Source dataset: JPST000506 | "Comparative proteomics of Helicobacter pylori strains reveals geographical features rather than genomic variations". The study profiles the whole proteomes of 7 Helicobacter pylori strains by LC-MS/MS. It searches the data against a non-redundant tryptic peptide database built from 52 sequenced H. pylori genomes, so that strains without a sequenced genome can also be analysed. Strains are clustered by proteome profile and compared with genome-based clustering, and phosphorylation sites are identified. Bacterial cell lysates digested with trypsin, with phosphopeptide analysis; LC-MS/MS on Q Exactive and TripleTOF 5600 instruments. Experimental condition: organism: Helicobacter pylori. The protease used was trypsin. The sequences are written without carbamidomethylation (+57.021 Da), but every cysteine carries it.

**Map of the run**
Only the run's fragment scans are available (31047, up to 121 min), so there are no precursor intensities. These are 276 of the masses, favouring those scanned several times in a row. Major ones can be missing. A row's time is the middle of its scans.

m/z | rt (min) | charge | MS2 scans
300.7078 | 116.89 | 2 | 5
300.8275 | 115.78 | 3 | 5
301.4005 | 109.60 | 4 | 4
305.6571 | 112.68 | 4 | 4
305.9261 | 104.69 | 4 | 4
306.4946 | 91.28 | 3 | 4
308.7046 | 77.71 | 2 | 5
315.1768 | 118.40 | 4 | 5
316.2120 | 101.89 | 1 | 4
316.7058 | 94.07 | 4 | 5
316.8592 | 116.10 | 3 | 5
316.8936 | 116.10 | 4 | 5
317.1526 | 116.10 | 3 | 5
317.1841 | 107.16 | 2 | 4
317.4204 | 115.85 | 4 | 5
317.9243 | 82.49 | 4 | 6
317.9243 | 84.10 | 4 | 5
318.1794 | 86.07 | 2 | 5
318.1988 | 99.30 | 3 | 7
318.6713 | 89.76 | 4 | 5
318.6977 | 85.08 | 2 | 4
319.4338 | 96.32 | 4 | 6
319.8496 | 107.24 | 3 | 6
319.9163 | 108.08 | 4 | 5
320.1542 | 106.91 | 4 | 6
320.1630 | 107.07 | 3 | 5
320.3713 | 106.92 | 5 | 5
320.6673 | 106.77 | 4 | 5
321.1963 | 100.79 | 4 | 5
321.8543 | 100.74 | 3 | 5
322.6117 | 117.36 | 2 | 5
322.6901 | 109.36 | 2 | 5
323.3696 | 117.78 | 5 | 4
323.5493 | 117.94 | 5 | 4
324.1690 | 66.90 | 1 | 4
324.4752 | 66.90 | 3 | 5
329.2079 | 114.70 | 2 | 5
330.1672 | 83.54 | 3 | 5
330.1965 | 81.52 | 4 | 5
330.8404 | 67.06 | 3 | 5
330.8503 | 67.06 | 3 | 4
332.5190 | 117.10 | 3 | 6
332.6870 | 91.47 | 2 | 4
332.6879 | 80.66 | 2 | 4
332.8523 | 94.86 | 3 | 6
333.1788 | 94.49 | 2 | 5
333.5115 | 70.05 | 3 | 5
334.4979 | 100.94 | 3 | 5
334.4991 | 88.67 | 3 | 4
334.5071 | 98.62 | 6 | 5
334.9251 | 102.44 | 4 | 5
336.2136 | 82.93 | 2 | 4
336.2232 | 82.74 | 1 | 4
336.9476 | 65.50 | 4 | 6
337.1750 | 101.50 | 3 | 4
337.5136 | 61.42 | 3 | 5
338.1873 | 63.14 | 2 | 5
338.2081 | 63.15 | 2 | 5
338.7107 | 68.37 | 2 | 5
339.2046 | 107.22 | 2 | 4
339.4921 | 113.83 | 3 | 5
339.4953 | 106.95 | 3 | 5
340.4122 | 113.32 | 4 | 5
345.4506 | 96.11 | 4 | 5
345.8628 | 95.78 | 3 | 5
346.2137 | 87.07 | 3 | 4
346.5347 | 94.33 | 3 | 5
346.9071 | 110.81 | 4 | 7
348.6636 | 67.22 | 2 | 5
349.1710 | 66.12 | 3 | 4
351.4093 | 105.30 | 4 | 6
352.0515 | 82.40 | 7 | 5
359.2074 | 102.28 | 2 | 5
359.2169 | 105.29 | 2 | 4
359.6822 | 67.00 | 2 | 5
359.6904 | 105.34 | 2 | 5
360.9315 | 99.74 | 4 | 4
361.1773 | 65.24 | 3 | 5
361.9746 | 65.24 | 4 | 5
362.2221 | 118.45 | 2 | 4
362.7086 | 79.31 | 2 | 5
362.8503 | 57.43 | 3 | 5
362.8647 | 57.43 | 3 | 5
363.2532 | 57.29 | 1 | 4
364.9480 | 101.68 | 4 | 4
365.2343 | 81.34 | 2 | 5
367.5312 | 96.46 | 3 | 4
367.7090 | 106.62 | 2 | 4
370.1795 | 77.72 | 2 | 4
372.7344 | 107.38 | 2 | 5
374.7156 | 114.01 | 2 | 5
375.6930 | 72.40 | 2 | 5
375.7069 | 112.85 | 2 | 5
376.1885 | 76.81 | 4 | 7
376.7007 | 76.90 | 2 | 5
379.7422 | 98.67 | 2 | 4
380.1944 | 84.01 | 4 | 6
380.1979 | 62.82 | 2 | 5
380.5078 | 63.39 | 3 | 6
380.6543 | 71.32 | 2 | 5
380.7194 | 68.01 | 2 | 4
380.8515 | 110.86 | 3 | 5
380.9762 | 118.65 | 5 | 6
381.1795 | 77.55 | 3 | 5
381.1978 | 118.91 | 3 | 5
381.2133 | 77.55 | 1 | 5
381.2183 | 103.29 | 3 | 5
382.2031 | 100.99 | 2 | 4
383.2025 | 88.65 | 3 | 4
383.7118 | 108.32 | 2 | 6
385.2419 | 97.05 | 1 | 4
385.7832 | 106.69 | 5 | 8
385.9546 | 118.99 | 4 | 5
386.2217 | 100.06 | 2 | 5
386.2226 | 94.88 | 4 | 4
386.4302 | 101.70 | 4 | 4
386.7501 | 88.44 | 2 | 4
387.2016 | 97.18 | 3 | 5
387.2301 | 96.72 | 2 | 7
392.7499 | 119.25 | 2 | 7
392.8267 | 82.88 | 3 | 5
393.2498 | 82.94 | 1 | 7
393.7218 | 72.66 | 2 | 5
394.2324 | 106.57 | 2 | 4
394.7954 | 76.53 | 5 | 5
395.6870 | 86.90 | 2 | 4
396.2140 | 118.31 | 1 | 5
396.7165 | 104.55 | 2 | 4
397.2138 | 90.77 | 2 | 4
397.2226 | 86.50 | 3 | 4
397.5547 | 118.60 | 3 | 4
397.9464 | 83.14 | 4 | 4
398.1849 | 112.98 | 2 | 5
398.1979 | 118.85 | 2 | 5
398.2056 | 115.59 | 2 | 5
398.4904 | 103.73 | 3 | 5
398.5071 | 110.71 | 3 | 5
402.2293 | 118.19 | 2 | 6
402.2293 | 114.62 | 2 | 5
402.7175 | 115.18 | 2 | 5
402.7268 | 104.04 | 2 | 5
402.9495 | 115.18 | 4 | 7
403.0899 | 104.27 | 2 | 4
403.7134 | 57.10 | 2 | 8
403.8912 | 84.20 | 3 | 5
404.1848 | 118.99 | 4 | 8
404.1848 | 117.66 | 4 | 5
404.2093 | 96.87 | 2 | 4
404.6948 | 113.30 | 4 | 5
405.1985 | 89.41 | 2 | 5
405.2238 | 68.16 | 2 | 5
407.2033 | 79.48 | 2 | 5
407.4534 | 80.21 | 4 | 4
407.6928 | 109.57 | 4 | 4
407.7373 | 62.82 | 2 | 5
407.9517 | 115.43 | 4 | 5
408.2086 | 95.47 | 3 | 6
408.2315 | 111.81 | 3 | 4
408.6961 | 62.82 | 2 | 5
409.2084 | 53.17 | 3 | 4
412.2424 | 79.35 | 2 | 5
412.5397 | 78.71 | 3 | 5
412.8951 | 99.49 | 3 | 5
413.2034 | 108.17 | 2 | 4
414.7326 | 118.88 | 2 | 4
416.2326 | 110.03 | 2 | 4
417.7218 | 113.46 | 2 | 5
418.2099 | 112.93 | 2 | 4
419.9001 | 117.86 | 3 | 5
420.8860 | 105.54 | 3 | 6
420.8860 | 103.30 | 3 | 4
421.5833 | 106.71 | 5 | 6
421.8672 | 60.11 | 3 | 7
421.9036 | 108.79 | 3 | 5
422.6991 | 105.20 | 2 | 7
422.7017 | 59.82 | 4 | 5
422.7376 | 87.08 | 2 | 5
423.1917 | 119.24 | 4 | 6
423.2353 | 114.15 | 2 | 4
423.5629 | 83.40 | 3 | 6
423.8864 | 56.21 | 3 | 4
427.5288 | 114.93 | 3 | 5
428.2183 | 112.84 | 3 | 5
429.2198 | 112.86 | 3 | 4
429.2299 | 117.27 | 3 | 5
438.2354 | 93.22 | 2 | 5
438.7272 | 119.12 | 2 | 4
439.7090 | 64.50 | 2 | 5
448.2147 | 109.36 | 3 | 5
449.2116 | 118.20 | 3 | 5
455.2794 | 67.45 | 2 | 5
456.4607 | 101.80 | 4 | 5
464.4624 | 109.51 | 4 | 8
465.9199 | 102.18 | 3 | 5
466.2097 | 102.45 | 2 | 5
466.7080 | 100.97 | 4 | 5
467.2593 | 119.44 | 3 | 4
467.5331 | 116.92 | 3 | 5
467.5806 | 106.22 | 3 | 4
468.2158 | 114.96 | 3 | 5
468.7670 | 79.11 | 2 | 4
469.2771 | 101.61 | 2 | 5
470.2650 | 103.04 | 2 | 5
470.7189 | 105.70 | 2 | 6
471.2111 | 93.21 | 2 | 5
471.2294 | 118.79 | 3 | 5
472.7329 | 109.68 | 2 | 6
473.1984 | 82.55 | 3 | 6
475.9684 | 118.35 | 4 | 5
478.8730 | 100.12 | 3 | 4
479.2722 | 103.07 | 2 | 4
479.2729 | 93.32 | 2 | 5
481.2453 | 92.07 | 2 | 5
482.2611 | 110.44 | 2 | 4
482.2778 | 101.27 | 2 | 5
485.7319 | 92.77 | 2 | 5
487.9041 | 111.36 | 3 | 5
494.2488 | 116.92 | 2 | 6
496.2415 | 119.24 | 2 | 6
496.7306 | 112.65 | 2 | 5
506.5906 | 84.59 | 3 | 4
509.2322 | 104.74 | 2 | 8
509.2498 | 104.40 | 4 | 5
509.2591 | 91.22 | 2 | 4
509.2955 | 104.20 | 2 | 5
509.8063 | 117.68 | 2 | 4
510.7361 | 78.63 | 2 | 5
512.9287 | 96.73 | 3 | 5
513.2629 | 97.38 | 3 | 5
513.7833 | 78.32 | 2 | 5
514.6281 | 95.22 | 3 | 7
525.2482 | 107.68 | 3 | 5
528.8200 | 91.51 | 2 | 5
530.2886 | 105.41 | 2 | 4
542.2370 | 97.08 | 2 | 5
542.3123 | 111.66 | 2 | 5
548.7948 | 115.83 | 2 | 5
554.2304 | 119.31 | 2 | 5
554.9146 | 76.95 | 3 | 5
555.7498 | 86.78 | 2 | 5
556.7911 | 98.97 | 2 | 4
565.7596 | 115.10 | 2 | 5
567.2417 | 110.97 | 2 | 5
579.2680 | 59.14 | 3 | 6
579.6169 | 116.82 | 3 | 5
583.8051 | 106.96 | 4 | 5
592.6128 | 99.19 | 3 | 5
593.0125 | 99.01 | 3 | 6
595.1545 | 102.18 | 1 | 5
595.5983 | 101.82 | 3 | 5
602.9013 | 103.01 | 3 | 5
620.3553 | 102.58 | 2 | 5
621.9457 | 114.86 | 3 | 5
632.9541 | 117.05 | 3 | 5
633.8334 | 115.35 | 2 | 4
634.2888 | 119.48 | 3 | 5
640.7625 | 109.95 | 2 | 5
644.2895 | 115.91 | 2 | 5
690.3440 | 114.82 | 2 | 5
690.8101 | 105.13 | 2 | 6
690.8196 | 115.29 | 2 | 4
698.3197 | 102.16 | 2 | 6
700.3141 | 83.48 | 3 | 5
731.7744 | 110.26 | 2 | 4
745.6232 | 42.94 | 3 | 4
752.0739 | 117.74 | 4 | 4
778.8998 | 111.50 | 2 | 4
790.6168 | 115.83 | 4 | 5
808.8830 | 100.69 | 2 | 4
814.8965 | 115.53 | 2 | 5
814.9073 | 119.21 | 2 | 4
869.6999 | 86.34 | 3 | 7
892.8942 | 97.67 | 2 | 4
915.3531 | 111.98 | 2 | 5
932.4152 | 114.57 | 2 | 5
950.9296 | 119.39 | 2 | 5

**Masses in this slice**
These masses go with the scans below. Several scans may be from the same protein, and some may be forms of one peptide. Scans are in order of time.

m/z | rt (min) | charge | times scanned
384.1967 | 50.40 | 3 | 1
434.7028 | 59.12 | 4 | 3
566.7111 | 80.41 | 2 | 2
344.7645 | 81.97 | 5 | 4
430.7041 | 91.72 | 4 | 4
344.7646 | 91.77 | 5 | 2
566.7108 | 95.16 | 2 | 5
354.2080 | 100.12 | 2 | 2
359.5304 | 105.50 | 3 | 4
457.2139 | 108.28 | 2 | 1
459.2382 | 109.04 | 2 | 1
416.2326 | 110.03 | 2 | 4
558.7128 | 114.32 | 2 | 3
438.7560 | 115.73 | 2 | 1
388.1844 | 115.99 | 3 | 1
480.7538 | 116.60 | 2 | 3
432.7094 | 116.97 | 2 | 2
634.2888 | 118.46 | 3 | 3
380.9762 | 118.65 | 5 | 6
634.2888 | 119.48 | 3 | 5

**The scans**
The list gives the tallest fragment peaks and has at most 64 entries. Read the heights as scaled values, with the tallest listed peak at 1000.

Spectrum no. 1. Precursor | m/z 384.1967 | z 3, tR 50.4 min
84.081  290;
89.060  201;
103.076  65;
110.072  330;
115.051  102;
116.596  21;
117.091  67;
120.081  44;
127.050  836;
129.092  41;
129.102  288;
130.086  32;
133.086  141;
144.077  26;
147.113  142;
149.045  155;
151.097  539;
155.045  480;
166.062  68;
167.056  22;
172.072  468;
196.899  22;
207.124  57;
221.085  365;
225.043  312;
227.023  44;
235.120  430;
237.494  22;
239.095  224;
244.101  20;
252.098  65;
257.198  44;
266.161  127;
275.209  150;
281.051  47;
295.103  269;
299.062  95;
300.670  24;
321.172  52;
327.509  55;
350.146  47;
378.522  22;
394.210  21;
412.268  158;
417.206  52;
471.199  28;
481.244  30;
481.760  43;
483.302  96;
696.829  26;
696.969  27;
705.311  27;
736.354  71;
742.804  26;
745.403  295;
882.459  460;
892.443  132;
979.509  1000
Peak labels: 147.113 is y(1); 275.209 is y(2); 412.268 is y(3); 483.302 is y(4); 745.403 is y(6); 882.459 is y(7); 979.509 is y(8); 172.072 is b(2); 129.102 is y(1)-H2O; 130.086 is y(1)-NH3; 257.198 is y(2)-H2O; 155.045 is b(2)-NH3; 252.098 is b(3)-NH3; 144.077 is a(2); 378.522 is prec-NH3^3; 207.124 is internal-PH-CO; 235.120 is internal-PH; 266.161 is internal-HK; 350.146 is internal-PHD; 471.199 is internal-HDFA; 705.311 is internal-PHDFAH; 84.081 is K-NH3 immonium; 110.072 is H immonium; 120.081 is F immonium
Call: GNPHDFAHKK (0.99)
Source protein: Heme oxygenase HugZ (hugZ, O25087) (or a close relative)

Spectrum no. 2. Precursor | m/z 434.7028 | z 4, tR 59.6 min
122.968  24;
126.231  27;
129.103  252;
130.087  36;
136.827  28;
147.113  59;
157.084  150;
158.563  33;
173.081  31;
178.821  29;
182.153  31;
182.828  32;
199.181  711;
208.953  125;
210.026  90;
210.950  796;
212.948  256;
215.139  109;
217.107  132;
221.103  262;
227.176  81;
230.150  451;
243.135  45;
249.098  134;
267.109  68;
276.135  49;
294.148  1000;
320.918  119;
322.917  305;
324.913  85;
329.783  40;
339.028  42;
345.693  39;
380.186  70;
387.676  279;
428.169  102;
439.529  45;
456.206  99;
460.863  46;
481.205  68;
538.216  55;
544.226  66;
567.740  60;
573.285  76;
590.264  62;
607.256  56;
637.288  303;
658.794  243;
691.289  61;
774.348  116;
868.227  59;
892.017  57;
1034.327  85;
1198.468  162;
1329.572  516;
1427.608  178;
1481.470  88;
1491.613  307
Peak labels: 147.113 is y(1); 294.148 is y(2); 538.216 is y(4); 637.288 is y(5); 774.348 is y(6); 387.676 is y(6)^2; 456.206 is y(7)^2; 460.863 is y(11)^3; 227.176 is b(2); 129.103 is y(1)-H2O; 130.087 is y(1)-NH3; 230.150 is y(2)-CH4SO; 573.285 is y(5)-CH4SO; 1491.613 is y(12)-H2O; 199.181 is a(2); 481.205 is internal-HVED
Call: IIEHM(ox)NAHHVEDM(ox)K (0.99)
Source protein: Heme oxygenase HugZ (hugZ, O25087)

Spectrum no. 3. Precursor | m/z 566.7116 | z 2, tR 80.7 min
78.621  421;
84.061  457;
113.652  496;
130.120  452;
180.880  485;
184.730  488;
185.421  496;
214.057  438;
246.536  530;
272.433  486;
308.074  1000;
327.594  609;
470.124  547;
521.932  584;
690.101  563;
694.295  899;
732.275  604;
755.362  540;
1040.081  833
Peak labels: 694.295 is y(6); 308.074 is b(2)
Call: M(ox)CMVEM(ox)DGK (0.80) or M(ox)CM(ox)VEMDGK (0.10)
Source protein: NADH dehydrogenase (B0X69_08510, A0A4Y4WQZ7)

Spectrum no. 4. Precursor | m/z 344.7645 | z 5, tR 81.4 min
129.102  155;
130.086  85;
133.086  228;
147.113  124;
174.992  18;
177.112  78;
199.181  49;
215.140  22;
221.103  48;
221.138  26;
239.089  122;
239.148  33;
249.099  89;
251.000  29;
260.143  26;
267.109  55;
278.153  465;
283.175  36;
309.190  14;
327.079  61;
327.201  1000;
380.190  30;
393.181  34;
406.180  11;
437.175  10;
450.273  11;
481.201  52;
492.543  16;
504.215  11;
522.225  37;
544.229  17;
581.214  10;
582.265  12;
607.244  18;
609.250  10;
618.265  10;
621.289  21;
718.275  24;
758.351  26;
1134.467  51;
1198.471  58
Against scan 2, the neutral mass is about 16.00 Da lighter. Recurring here: that scan's y(1). Shifted by that mass: scan 2's y(2) to 278.153, y(4) to 522.225, y(5) to 621.289, y(6) to 758.351.
Peak labels: 147.113 is y(1); 278.153 is y(2); 393.181 is y(3); 522.225 is y(4); 621.289 is y(5); 758.351 is y(6); 129.102 is y(1)-H2O; 130.086 is y(1)-NH3; 260.143 is y(2)-H2O; 504.215 is y(4)-H2O; 199.181 is a(2); 380.190 is internal-IEH; 481.201 is internal-HVED
Call: IIEHM(ox)NAHHVEDMK (0.90)
Source protein: Heme oxygenase HugZ (hugZ, O25087)

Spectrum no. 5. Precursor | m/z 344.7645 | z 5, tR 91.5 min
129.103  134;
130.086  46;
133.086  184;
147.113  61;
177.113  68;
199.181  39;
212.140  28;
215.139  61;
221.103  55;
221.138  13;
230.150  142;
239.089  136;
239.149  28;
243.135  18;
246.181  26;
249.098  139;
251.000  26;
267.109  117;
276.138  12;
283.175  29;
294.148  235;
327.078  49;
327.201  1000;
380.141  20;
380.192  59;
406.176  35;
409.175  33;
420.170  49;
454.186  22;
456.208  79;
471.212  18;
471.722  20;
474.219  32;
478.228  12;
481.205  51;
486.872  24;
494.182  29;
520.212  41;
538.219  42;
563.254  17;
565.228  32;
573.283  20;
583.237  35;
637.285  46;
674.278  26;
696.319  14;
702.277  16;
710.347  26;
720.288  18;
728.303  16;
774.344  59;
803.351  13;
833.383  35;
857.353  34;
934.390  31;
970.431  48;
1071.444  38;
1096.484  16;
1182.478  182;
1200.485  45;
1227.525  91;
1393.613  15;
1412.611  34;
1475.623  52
Compared with scan 2, this peptide measures about 16.00 Da lighter. The peaks in common include scan 2's y(1), y(2), y(4), y(5), y(6) and y(7)^2.
Peak labels: 147.113 is y(1); 294.148 is y(2); 409.175 is y(3); 538.219 is y(4); 637.285 is y(5); 774.344 is y(6); 456.208 is y(7)^2; 1096.484 is y(9); 1227.525 is y(10); 129.103 is y(1)-H2O; 130.086 is y(1)-NH3; 230.150 is y(2)-CH4SO; 276.138 is y(2)-H2O; 474.219 is y(4)-CH4SO; 520.212 is y(4)-H2O; 710.347 is y(6)-CH4SO; 674.278 is y(11)-NH3^2; 1475.623 is y(12)-H2O; 199.181 is a(2); 380.192 is internal-IEH; 454.186 is internal-HMNA; 481.205 is internal-HVED
Call: IIEHMNAHHVEDM(ox)K (0.99)
Source protein: Heme oxygenase HugZ (hugZ, O25087)

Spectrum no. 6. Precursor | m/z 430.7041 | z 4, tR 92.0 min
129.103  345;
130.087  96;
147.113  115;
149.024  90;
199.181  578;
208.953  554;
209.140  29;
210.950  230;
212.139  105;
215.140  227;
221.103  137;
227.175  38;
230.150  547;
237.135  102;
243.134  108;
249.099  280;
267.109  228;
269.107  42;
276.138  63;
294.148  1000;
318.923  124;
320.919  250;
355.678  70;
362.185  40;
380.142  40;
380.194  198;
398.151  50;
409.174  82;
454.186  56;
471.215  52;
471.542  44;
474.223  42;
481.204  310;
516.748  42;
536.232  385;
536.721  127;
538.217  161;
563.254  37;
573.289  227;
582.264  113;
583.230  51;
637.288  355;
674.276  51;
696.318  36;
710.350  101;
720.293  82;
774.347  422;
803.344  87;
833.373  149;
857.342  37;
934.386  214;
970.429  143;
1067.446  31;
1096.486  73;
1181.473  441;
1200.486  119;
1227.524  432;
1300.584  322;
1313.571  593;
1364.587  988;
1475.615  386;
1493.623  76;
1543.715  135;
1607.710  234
The same neutral mass as scan 5, in a different charge state and at about the same time. Recurring here: scan 5's y(1), y(2), y(3), y(4), y(5), y(6), y(9) and y(10).
Peak labels: 147.113 is y(1); 294.148 is y(2); 409.174 is y(3); 538.217 is y(4); 637.288 is y(5); 774.347 is y(6); 1096.486 is y(9); 1227.524 is y(10); 1364.587 is y(11); 1493.623 is y(12); 227.175 is b(2); 129.103 is y(1)-H2O; 130.087 is y(1)-NH3; 230.150 is y(2)-CH4SO; 276.138 is y(2)-H2O; 474.223 is y(4)-CH4SO; 573.289 is y(5)-CH4SO; 710.350 is y(6)-CH4SO; 1300.584 is y(11)-CH4SO; 674.276 is y(11)-NH3^2; 1475.615 is y(12)-H2O; 199.181 is a(2); 209.140 is internal-HV-CO; 215.140 is internal-IE-CO; 237.135 is internal-HV; 243.134 is internal-IE; 249.099 is internal-EH-H2O; 267.109 is internal-EH; 269.107 is internal-HM; 362.185 is internal-IEH-H2O; 380.194 is internal-IEH; 398.151 is internal-EHM; 454.186 is internal-HMNA; 481.204 is internal-HVED
Call: IIEHMNAHHVEDM(ox)K (0.99)
Source protein: Heme oxygenase HugZ (hugZ, O25087)

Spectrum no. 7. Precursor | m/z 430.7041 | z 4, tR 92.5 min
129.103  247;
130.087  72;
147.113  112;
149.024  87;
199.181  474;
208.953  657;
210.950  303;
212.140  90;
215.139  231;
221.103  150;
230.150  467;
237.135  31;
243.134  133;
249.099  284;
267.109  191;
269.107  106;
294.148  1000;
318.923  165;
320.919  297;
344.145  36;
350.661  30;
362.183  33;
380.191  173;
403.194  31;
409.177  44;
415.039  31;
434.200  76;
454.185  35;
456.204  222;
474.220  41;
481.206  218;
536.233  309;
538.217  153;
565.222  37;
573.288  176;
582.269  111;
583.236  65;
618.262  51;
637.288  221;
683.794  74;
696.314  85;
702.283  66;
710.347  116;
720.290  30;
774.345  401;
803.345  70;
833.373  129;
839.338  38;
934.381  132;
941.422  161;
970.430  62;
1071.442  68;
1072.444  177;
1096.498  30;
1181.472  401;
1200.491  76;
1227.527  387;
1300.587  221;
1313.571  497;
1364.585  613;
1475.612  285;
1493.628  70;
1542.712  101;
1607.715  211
Same precursor as scan 6. Shared peaks include scan 6's y(2), y(3), y(4), y(5), y(6), y(10), y(11) and y(12).
Peak labels: 147.113 is y(1); 294.148 is y(2); 409.177 is y(3); 538.217 is y(4); 637.288 is y(5); 774.345 is y(6); 456.204 is y(7)^2; 1227.527 is y(10); 1364.585 is y(11); 1493.628 is y(12); 129.103 is y(1)-H2O; 130.087 is y(1)-NH3; 230.150 is y(2)-CH4SO; 474.220 is y(4)-CH4SO; 573.288 is y(5)-CH4SO; 710.347 is y(6)-CH4SO; 1300.587 is y(11)-CH4SO; 1475.612 is y(12)-H2O; 1542.712 is y(13)-CH4SO; 199.181 is a(2); 344.145 is internal-VED; 362.183 is internal-IEH-H2O; 380.191 is internal-IEH; 454.185 is internal-HMNA; 481.206 is internal-HVED
Call: IIEHMNAHHVEDM(ox)K (0.99)
Source protein: Heme oxygenase HugZ (hugZ, O25087)

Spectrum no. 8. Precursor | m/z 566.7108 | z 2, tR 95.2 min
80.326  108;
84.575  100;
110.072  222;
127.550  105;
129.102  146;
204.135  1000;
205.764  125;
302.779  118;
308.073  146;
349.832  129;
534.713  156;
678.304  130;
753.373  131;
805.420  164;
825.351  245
Peak labels: 204.135 is y(2); 678.304 is y(6); 825.351 is y(7); 308.073 is b(2); 129.102 is y(1)-H2O; 534.713 is prec-CH4SO^2
Call: M(ox)CM(ox)VEMDGK (0.50) or M(ox)CMVEM(ox)DGK (0.35)
Source protein: NADH dehydrogenase (B0X69_08510, A0A4Y4WQZ7)

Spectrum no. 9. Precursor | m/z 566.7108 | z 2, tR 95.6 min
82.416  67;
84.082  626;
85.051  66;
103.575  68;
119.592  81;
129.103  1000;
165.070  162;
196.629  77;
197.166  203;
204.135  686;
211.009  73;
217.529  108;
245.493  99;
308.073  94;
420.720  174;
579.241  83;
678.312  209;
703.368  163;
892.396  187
Peak labels: 204.135 is y(2); 579.241 is y(5); 678.312 is y(6); 308.073 is b(2); 129.103 is y(1)-H2O; 84.082 is K-NH3 immonium
Call: M(ox)CM(ox)VEMDGK (0.99)
Source protein: NADH dehydrogenase (B0X69_08510, A0A4Y4WQZ7)

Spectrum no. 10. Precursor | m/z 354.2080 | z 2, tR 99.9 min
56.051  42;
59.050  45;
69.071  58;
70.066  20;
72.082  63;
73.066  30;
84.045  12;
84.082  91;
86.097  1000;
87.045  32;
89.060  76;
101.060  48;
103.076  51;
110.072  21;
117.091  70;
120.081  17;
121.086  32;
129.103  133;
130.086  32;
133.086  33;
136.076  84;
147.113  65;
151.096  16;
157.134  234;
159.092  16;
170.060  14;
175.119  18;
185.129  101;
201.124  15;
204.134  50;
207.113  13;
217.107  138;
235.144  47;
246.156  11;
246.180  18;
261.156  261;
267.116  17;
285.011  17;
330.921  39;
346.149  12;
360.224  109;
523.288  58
Peak labels: 147.113 is y(1); 204.134 is y(2); 261.156 is y(3); 360.224 is y(4); 523.288 is y(5); 185.129 is b(2); 129.103 is y(1)-H2O; 130.086 is y(1)-NH3; 157.134 is a(2); 72.082 is V immonium; 84.082 is K-NH3 immonium; 86.097 is L/I immonium; 136.076 is Y immonium
Call: IAYVGGK (0.98)
Source protein: a variant or close relative of Heme oxygenase HugZ (hugZ, O25087)

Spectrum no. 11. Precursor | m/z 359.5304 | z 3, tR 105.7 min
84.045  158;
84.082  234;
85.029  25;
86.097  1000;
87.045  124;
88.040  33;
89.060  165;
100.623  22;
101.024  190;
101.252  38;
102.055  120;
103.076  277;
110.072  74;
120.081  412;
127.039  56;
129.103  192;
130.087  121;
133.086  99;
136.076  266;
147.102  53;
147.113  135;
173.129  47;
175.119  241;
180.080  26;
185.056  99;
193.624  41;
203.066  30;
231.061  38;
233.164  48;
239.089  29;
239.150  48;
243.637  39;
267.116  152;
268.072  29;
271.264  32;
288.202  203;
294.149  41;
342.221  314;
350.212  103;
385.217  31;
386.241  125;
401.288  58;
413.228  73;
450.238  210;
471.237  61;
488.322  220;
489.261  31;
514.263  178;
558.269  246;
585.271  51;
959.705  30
Peak labels: no assignments
Call: not identified

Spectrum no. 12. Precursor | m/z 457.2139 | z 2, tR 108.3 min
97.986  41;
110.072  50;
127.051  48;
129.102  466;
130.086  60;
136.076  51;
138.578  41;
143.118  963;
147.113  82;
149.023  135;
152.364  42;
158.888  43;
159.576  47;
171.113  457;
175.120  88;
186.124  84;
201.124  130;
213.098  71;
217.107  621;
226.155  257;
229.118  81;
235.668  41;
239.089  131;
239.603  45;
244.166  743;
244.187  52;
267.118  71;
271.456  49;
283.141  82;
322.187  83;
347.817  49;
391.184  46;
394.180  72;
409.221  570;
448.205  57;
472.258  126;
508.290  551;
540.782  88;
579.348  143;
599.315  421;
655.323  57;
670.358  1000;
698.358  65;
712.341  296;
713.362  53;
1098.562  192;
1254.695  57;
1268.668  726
Peak labels: 175.120 is y(1); 322.187 is y(2); 409.221 is y(3); 508.290 is y(4); 655.323 is y(5); 712.341 is y(6); 391.184 is y(7)-H2O^2; 448.205 is prec-H2O^2
Call: GGSGM(ox)VSFR (0.99)
Source protein: a variant or close relative of GTPase Obg (obg, A0AAD1DCM4)

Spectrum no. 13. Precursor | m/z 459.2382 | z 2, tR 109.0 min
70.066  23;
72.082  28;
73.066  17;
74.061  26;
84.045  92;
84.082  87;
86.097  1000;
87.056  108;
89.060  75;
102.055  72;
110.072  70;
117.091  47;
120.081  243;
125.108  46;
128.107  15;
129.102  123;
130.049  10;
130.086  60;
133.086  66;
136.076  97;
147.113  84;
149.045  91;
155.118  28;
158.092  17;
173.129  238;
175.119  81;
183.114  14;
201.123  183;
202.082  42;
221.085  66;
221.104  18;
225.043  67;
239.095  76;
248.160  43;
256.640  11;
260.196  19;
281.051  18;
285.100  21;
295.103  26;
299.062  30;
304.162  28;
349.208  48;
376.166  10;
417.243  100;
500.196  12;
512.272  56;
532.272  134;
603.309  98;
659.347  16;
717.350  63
Peak labels: 175.119 is y(1); 304.162 is y(2); 417.243 is y(3); 532.272 is y(4); 603.309 is y(5); 717.350 is y(6); 201.123 is b(2); 158.092 is y(1)-NH3; 183.114 is b(2)-H2O; 173.129 is a(2); 202.082 is internal-SN; 84.045 is E-H2O immonium; 86.097 is L/I immonium; 87.056 is N immonium; 102.055 is E immonium
Call: LSNADLER (0.99)
Source protein: Transketolase (tkt, A0A7K1NYU6)

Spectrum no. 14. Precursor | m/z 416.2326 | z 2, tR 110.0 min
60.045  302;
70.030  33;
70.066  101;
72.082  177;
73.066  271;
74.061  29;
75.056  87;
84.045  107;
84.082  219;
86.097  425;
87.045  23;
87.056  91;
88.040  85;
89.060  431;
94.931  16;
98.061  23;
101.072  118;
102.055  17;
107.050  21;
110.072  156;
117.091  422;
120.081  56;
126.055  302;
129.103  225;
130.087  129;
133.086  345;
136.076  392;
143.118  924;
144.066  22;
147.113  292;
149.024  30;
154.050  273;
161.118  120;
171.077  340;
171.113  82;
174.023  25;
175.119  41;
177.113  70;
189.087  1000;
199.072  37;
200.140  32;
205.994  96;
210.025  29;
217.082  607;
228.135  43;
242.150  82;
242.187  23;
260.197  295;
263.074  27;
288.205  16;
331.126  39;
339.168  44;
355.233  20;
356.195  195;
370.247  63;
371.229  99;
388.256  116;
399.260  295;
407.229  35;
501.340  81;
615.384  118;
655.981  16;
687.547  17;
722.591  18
Peak labels: 147.113 is y(1); 260.197 is y(2); 388.256 is y(3); 501.340 is y(4); 615.384 is y(5); 217.082 is b(2); 331.126 is b(3); 129.103 is y(1)-H2O; 130.087 is y(1)-NH3; 242.187 is y(2)-H2O; 370.247 is y(3)-H2O; 371.229 is y(3)-NH3; 199.072 is b(2)-H2O; 60.045 is a(1); 189.087 is a(2); 407.229 is prec-H2O^2; 355.233 is internal-LQL; 356.195 is internal-NLQ; 84.045 is E-H2O immonium; 84.082 is K-NH3 immonium; 86.097 is L/I immonium; 87.056 is N immonium; 101.072 is Q immonium; 102.055 is E immonium
Call: SENLQLK (0.99)
Source protein: NADH dehydrogenase (B0X69_08510, A0A4Y4WQZ7)

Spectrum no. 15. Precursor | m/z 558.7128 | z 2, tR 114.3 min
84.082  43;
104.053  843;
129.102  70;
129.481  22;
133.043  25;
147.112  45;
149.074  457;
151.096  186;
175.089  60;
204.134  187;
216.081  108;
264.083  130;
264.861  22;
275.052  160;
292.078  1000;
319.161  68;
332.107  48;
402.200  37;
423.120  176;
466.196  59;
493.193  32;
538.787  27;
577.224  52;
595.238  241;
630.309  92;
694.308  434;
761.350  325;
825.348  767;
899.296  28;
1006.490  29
Peak labels: 147.112 is y(1); 204.134 is y(2); 319.161 is y(3); 466.196 is y(4); 595.238 is y(5); 694.308 is y(6); 825.348 is y(7); 493.193 is y(8)^2; 292.078 is b(2); 423.120 is b(3); 129.102 is y(1)-H2O; 402.200 is y(4)-CH4SO; 577.224 is y(5)-H2O; 630.309 is y(6)-CH4SO; 761.350 is y(7)-CH4SO; 264.083 is a(2); 84.082 is K-NH3 immonium; 104.053 is M immonium; 133.043 is C(cam) immonium
Call: MCMVEM(ox)DGK (0.99)
Source protein: NADH dehydrogenase (B0X69_08510, A0A4Y4WQZ7)

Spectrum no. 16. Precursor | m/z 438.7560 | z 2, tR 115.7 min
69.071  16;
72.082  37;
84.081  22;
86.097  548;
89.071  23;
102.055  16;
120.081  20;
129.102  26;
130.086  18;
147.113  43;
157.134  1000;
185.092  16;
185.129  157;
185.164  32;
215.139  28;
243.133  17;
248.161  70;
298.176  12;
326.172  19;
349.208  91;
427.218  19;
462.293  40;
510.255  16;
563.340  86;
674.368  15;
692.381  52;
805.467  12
Peak labels: 147.113 is y(1); 248.161 is y(2); 349.208 is y(3); 462.293 is y(4); 563.340 is y(5); 692.381 is y(6); 805.467 is y(7); 185.129 is b(2); 129.102 is y(1)-H2O; 130.086 is y(1)-NH3; 674.368 is y(6)-H2O; 157.134 is a(2); 215.139 is internal-TL; 243.133 is internal-IE; 84.081 is K-NH3 immonium; 86.097 is L/I immonium; 102.055 is E immonium
Call: AIETLTTK (0.99)
Source protein: Aspartate ammonia-lyase (aspA, P56149)

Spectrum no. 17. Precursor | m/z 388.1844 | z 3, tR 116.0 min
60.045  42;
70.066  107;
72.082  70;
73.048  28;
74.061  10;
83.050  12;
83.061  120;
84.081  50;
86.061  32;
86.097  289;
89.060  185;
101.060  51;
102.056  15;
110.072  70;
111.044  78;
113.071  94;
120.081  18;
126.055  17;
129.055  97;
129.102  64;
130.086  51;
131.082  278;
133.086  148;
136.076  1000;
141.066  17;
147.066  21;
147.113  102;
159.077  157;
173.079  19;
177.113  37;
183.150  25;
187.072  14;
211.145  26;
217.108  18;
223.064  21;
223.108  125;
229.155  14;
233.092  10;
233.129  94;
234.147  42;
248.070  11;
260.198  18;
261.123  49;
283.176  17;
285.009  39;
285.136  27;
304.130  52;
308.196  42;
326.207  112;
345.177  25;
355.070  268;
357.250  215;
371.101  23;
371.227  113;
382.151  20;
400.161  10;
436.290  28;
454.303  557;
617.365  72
Peak labels: 147.113 is y(1); 74.061 is y(1)^2; 234.147 is y(2); 285.136 is b(2); 400.161 is b(3); 129.102 is y(1)-H2O; 130.086 is y(1)-NH3; 345.177 is y(3)-H2O; 382.151 is b(3)-H2O; 60.045 is S immonium; 84.081 is K-NH3 immonium; 86.097 is L/I immonium; 102.056 is E immonium; 110.072 is H immonium; 120.081 is F immonium
Call: HFDTLGEESK (0.90)
Source protein: NADH dehydrogenase (B0X69_08510, A0A4Y4WQZ7)

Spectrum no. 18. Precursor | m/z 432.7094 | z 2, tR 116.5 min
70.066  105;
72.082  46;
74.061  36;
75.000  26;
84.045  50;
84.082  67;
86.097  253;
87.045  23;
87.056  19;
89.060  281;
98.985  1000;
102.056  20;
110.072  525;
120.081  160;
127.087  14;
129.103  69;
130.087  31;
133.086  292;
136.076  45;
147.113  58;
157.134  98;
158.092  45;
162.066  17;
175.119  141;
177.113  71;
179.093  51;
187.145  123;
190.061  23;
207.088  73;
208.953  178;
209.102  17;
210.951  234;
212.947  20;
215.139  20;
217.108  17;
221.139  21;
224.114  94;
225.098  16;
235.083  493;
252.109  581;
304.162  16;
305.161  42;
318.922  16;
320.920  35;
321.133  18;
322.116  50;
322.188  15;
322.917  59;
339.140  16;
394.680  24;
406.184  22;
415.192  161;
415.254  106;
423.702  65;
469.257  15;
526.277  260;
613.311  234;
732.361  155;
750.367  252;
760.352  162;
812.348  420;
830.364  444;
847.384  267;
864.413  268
Peak labels: 175.119 is y(1); 322.188 is y(2); 469.257 is y(3); 526.277 is y(4); 613.311 is y(5); 750.367 is y(6); 252.109 is b(2); 339.140 is b(3); 158.092 is y(1)-NH3; 305.161 is y(2)-NH3; 732.361 is y(6)-H2O; 235.083 is b(2)-NH3; 321.133 is b(3)-H2O; 322.116 is b(3)-NH3; 87.056 is a(1); 224.114 is a(2); 423.702 is prec-H2O^2; 864.413 is prec; 110.072 is H immonium; 120.081 is F immonium
Call: NHSGFFR (0.99)
Source protein: a variant or close relative of NADH dehydrogenase (B0X69_08510, A0A4Y4WQZ7)

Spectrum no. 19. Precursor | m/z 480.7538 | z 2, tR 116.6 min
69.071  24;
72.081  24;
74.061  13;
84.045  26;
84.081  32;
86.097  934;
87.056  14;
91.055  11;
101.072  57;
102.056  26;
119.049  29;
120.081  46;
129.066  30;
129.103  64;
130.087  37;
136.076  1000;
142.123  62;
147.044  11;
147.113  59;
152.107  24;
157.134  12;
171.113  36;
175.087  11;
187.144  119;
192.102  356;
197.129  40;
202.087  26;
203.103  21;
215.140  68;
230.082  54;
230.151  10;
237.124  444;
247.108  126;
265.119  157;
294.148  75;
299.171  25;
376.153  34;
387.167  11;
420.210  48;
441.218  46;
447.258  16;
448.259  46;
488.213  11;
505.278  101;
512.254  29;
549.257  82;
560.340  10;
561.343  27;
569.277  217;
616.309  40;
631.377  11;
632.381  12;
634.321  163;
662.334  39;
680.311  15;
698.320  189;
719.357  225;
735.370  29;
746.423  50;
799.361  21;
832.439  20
Peak labels: 147.113 is y(1); 420.210 is y(4); 549.257 is y(5); 662.334 is y(6); 719.357 is y(7); 832.439 is y(8); 129.066 is b(2); 299.171 is b(4); 129.103 is y(1)-H2O; 130.087 is y(1)-NH3; 101.072 is a(2); 84.045 is E-H2O immonium; 84.081 is K-NH3 immonium; 86.097 is L/I immonium; 102.056 is E immonium
Call: GAIGLEGSEK (0.99)
Source protein: Transketolase (tkt, A0A7K1NYU6)
Likely co-fragmented peptide: YTEGAFM(ox)K/2 at m/z 481.72, with 265.119 is b(2); 294.148 is y(2); 441.218 is y(3); 512.254 is y(4); 569.277 is y(5); 698.320 is y(6); 799.361 is y(7)

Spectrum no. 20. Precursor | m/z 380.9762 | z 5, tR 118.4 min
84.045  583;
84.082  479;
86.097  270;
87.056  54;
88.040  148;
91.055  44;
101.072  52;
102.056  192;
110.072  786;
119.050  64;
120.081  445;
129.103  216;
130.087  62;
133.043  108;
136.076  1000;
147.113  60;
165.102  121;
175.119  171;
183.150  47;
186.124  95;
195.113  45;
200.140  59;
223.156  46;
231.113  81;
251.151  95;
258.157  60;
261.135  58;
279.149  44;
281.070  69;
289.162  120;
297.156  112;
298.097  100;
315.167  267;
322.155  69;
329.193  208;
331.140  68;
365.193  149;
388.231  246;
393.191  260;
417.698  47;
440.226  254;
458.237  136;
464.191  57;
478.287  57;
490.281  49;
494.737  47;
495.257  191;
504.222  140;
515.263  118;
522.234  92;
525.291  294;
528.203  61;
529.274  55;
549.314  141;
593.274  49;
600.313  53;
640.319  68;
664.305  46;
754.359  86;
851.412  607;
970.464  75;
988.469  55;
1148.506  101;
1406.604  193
Peak labels: 175.119 is y(1); 289.162 is y(2); 388.231 is y(3); 525.291 is y(4); 640.319 is y(5); 754.359 is y(6); 851.412 is y(7); 988.469 is y(8); 494.737 is y(8)^2; 1148.506 is y(9); 186.124 is b(2); 315.167 is b(3); 417.698 is y(7)-NH3^2; 970.464 is y(8)-H2O; 1406.604 is y(11)-NH3; 297.156 is b(3)-H2O; 298.097 is internal-CH; 464.191 is internal-HPND; 84.045 is E-H2O immonium; 84.082 is K-NH3 immonium; 87.056 is N immonium; 88.040 is D immonium; 101.072 is Q immonium; 102.056 is E immonium; 110.072 is H immonium; 120.081 is F immonium; 133.043 is C(cam) immonium; 136.076 is Y immonium
Call: KGEYQFCHPNDHVNR (0.99)
Source protein: Aspartate ammonia-lyase (aspA, P56149)
Likely co-fragmented peptide: NIHIAAEAM(ox)R/3 at m/z 381.20, with 322.155 is y(2); 365.193 is b(3); 393.191 is y(3); 522.234 is y(4); 549.314 is b(5); 593.274 is y(5); 664.305 is y(6)

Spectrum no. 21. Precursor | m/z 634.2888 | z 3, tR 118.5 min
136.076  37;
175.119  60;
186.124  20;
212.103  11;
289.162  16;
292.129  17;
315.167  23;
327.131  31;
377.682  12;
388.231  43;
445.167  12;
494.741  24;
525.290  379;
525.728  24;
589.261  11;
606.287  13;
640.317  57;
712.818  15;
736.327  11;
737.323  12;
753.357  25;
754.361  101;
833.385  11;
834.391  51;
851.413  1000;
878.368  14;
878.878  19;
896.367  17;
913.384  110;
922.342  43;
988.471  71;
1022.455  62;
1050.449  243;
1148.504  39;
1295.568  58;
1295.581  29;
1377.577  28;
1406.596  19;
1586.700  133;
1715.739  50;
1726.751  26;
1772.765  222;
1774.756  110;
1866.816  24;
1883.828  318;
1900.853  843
The same neutral mass as scan 20, at another charge and at about the same time. The peaks in common include scan 20's y(3), y(4), y(5), y(6), y(7), y(8), y(8)^2 and y(9).
Peak labels: 175.119 is y(1); 289.162 is y(2); 388.231 is y(3); 525.290 is y(4); 640.317 is y(5); 754.361 is y(6); 377.682 is y(6)^2; 851.413 is y(7); 988.471 is y(8); 494.741 is y(8)^2; 1148.504 is y(9); 1295.568 is y(10); 1586.700 is y(12); 1715.739 is y(13); 1772.765 is y(14); 186.124 is b(2); 315.167 is b(3); 606.287 is b(5); 753.357 is b(6); 913.384 is b(7); 1050.449 is b(8); 525.728 is b(8)^2; 1726.751 is b(14); 834.391 is y(7)-NH3; 1406.596 is y(11)-NH3; 878.368 is y(14)-NH3^2; 589.261 is b(5)-NH3; 736.327 is b(6)-NH3; 896.367 is b(7)-NH3; 1022.455 is a(8); 1900.853 is prec; 212.103 is internal-PN; 292.129 is internal-YQ; 327.131 is internal-PND; 445.167 is internal-FCH; 136.076 is Y immonium; 878.878 is y(14)-NH3^2 isotope
Call: KGEYQFCHPNDHVNR (0.99)
Source protein: Aspartate ammonia-lyase (aspA, P56149)

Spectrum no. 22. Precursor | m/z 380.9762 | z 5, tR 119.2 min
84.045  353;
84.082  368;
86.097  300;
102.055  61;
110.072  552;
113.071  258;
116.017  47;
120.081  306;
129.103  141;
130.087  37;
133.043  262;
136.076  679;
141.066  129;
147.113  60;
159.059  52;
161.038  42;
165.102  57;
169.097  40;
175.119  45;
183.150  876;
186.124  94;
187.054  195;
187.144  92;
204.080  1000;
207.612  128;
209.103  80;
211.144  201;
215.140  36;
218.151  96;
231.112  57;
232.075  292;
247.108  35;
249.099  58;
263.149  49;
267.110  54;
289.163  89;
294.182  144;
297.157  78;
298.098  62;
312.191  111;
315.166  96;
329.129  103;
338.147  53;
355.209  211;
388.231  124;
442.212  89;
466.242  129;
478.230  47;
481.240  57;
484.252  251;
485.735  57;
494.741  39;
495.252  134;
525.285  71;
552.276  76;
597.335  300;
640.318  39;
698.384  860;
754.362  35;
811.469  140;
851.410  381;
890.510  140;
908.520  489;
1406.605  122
The same precursor as scan 20. Shared peaks include that scan's y(1), y(2), y(3), y(4), y(5), y(6), y(7) and y(8)^2.
Peak labels: 175.119 is y(1); 289.163 is y(2); 388.231 is y(3); 525.285 is y(4); 263.149 is y(4)^2; 640.318 is y(5); 754.362 is y(6); 851.410 is y(7); 494.741 is y(8)^2; 186.124 is b(2); 315.166 is b(3); 478.230 is b(4); 485.735 is y(8)-H2O^2; 1406.605 is y(11)-NH3; 169.097 is b(2)-NH3; 297.157 is b(3)-H2O; 84.045 is E-H2O immonium; 84.082 is K-NH3 immonium; 102.055 is E immonium; 110.072 is H immonium; 120.081 is F immonium; 133.043 is C(cam) immonium; 136.076 is Y immonium
Call: KGEYQFCHPNDHVNR (0.99)
Source protein: Aspartate ammonia-lyase (aspA, P56149)
Likely co-fragmented peptide: CAPITLEHAK/3 at m/z 380.53, with 147.113 is y(1); 218.151 is y(2); 232.075 is b(2); 329.129 is b(3); 355.209 is y(3); 442.212 is b(4); 484.252 is y(4); 597.335 is y(5); 698.384 is y(6); 811.469 is y(7); 908.520 is y(8)

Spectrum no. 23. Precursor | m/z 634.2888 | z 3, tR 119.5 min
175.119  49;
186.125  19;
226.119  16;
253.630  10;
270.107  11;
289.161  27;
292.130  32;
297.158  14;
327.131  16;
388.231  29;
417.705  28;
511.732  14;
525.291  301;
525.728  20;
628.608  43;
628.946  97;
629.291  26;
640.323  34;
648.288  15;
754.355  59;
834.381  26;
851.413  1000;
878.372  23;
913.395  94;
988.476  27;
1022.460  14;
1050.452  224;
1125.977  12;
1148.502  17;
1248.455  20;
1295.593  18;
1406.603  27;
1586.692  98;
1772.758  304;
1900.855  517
Same precursor as scan 21. Shared peaks include that scan's y(5), y(6), y(7), y(8), y(9), y(10), y(12) and y(14).
Peak labels: 175.119 is y(1); 289.161 is y(2); 388.231 is y(3); 525.291 is y(4); 640.323 is y(5); 754.355 is y(6); 851.413 is y(7); 988.476 is y(8); 1148.502 is y(9); 1295.593 is y(10); 648.288 is y(10)^2; 1586.692 is y(12); 1772.758 is y(14); 186.125 is b(2); 913.395 is b(7); 1050.452 is b(8); 525.728 is b(8)^2; 834.381 is y(7)-NH3; 1406.603 is y(11)-NH3; 878.372 is y(14)-NH3^2; 297.158 is b(3)-H2O; 1022.460 is a(8); 628.608 is prec-NH3^3; 1900.855 is prec; 292.130 is internal-YQ; 327.131 is internal-PND
Call: KGEYQFCHPNDHVNR (0.99)
Source protein: Aspartate ammonia-lyase (aspA, P56149)

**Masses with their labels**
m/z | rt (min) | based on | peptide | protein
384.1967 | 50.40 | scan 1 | GNPHDFAHKK | hugZ (or a close relative)
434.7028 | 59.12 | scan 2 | IIEHM(ox)NAHHVEDM(ox)K | hugZ
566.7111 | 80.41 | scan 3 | M(ox)CMVEM(ox)DGK (site uncertain) | NADH dehydrogenase (A0A4Y4WQZ7)
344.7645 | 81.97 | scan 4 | IIEHM(ox)NAHHVEDMK | hugZ
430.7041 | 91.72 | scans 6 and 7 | IIEHMNAHHVEDM(ox)K | hugZ
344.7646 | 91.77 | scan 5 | IIEHMNAHHVEDM(ox)K | hugZ
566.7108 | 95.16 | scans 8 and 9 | M(ox)CM(ox)VEMDGK | NADH dehydrogenase (A0A4Y4WQZ7)
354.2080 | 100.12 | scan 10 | IAYVGGK | a variant or close relative of hugZ
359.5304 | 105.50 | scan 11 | unknown | -
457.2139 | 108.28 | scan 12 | GGSGM(ox)VSFR | a variant or close relative of obg
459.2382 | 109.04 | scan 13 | LSNADLER | tkt
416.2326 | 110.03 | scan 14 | SENLQLK | NADH dehydrogenase (A0A4Y4WQZ7)
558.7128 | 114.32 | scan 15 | MCMVEM(ox)DGK | NADH dehydrogenase (A0A4Y4WQZ7)
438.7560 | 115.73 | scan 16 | AIETLTTK | aspA
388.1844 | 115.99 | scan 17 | HFDTLGEESK | NADH dehydrogenase (A0A4Y4WQZ7)
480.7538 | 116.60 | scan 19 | GAIGLEGSEK | tkt
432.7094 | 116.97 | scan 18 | NHSGFFR | a variant or close relative of NADH dehydrogenase (A0A4Y4WQZ7)
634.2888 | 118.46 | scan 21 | KGEYQFCHPNDHVNR | aspA
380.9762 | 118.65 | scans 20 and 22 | KGEYQFCHPNDHVNR | aspA
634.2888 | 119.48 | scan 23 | KGEYQFCHPNDHVNR | aspA

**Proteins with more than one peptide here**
- Scans 1, 2, 4, 5, 6, 7 and 10: 3 peptides of Heme oxygenase HugZ (hugZ, O25087) or of its close relatives.
- Scans 3, 8, 9, 14, 15, 17 and 18: 4 peptides of NADH dehydrogenase (B0X69_08510, A0A4Y4WQZ7) or of its close relatives.
- Scans 13 and 19: 2 peptides of Transketolase (tkt, A0A7K1NYU6). These scans cover residues 3-10 and 251-260 of its 641 residues.
- Scans 16, 20, 21, 22 and 23: 2 peptides of Aspartate ammonia-lyase (aspA, P56149). These scans cover residues 121-135 and 377-384 of its 468 residues.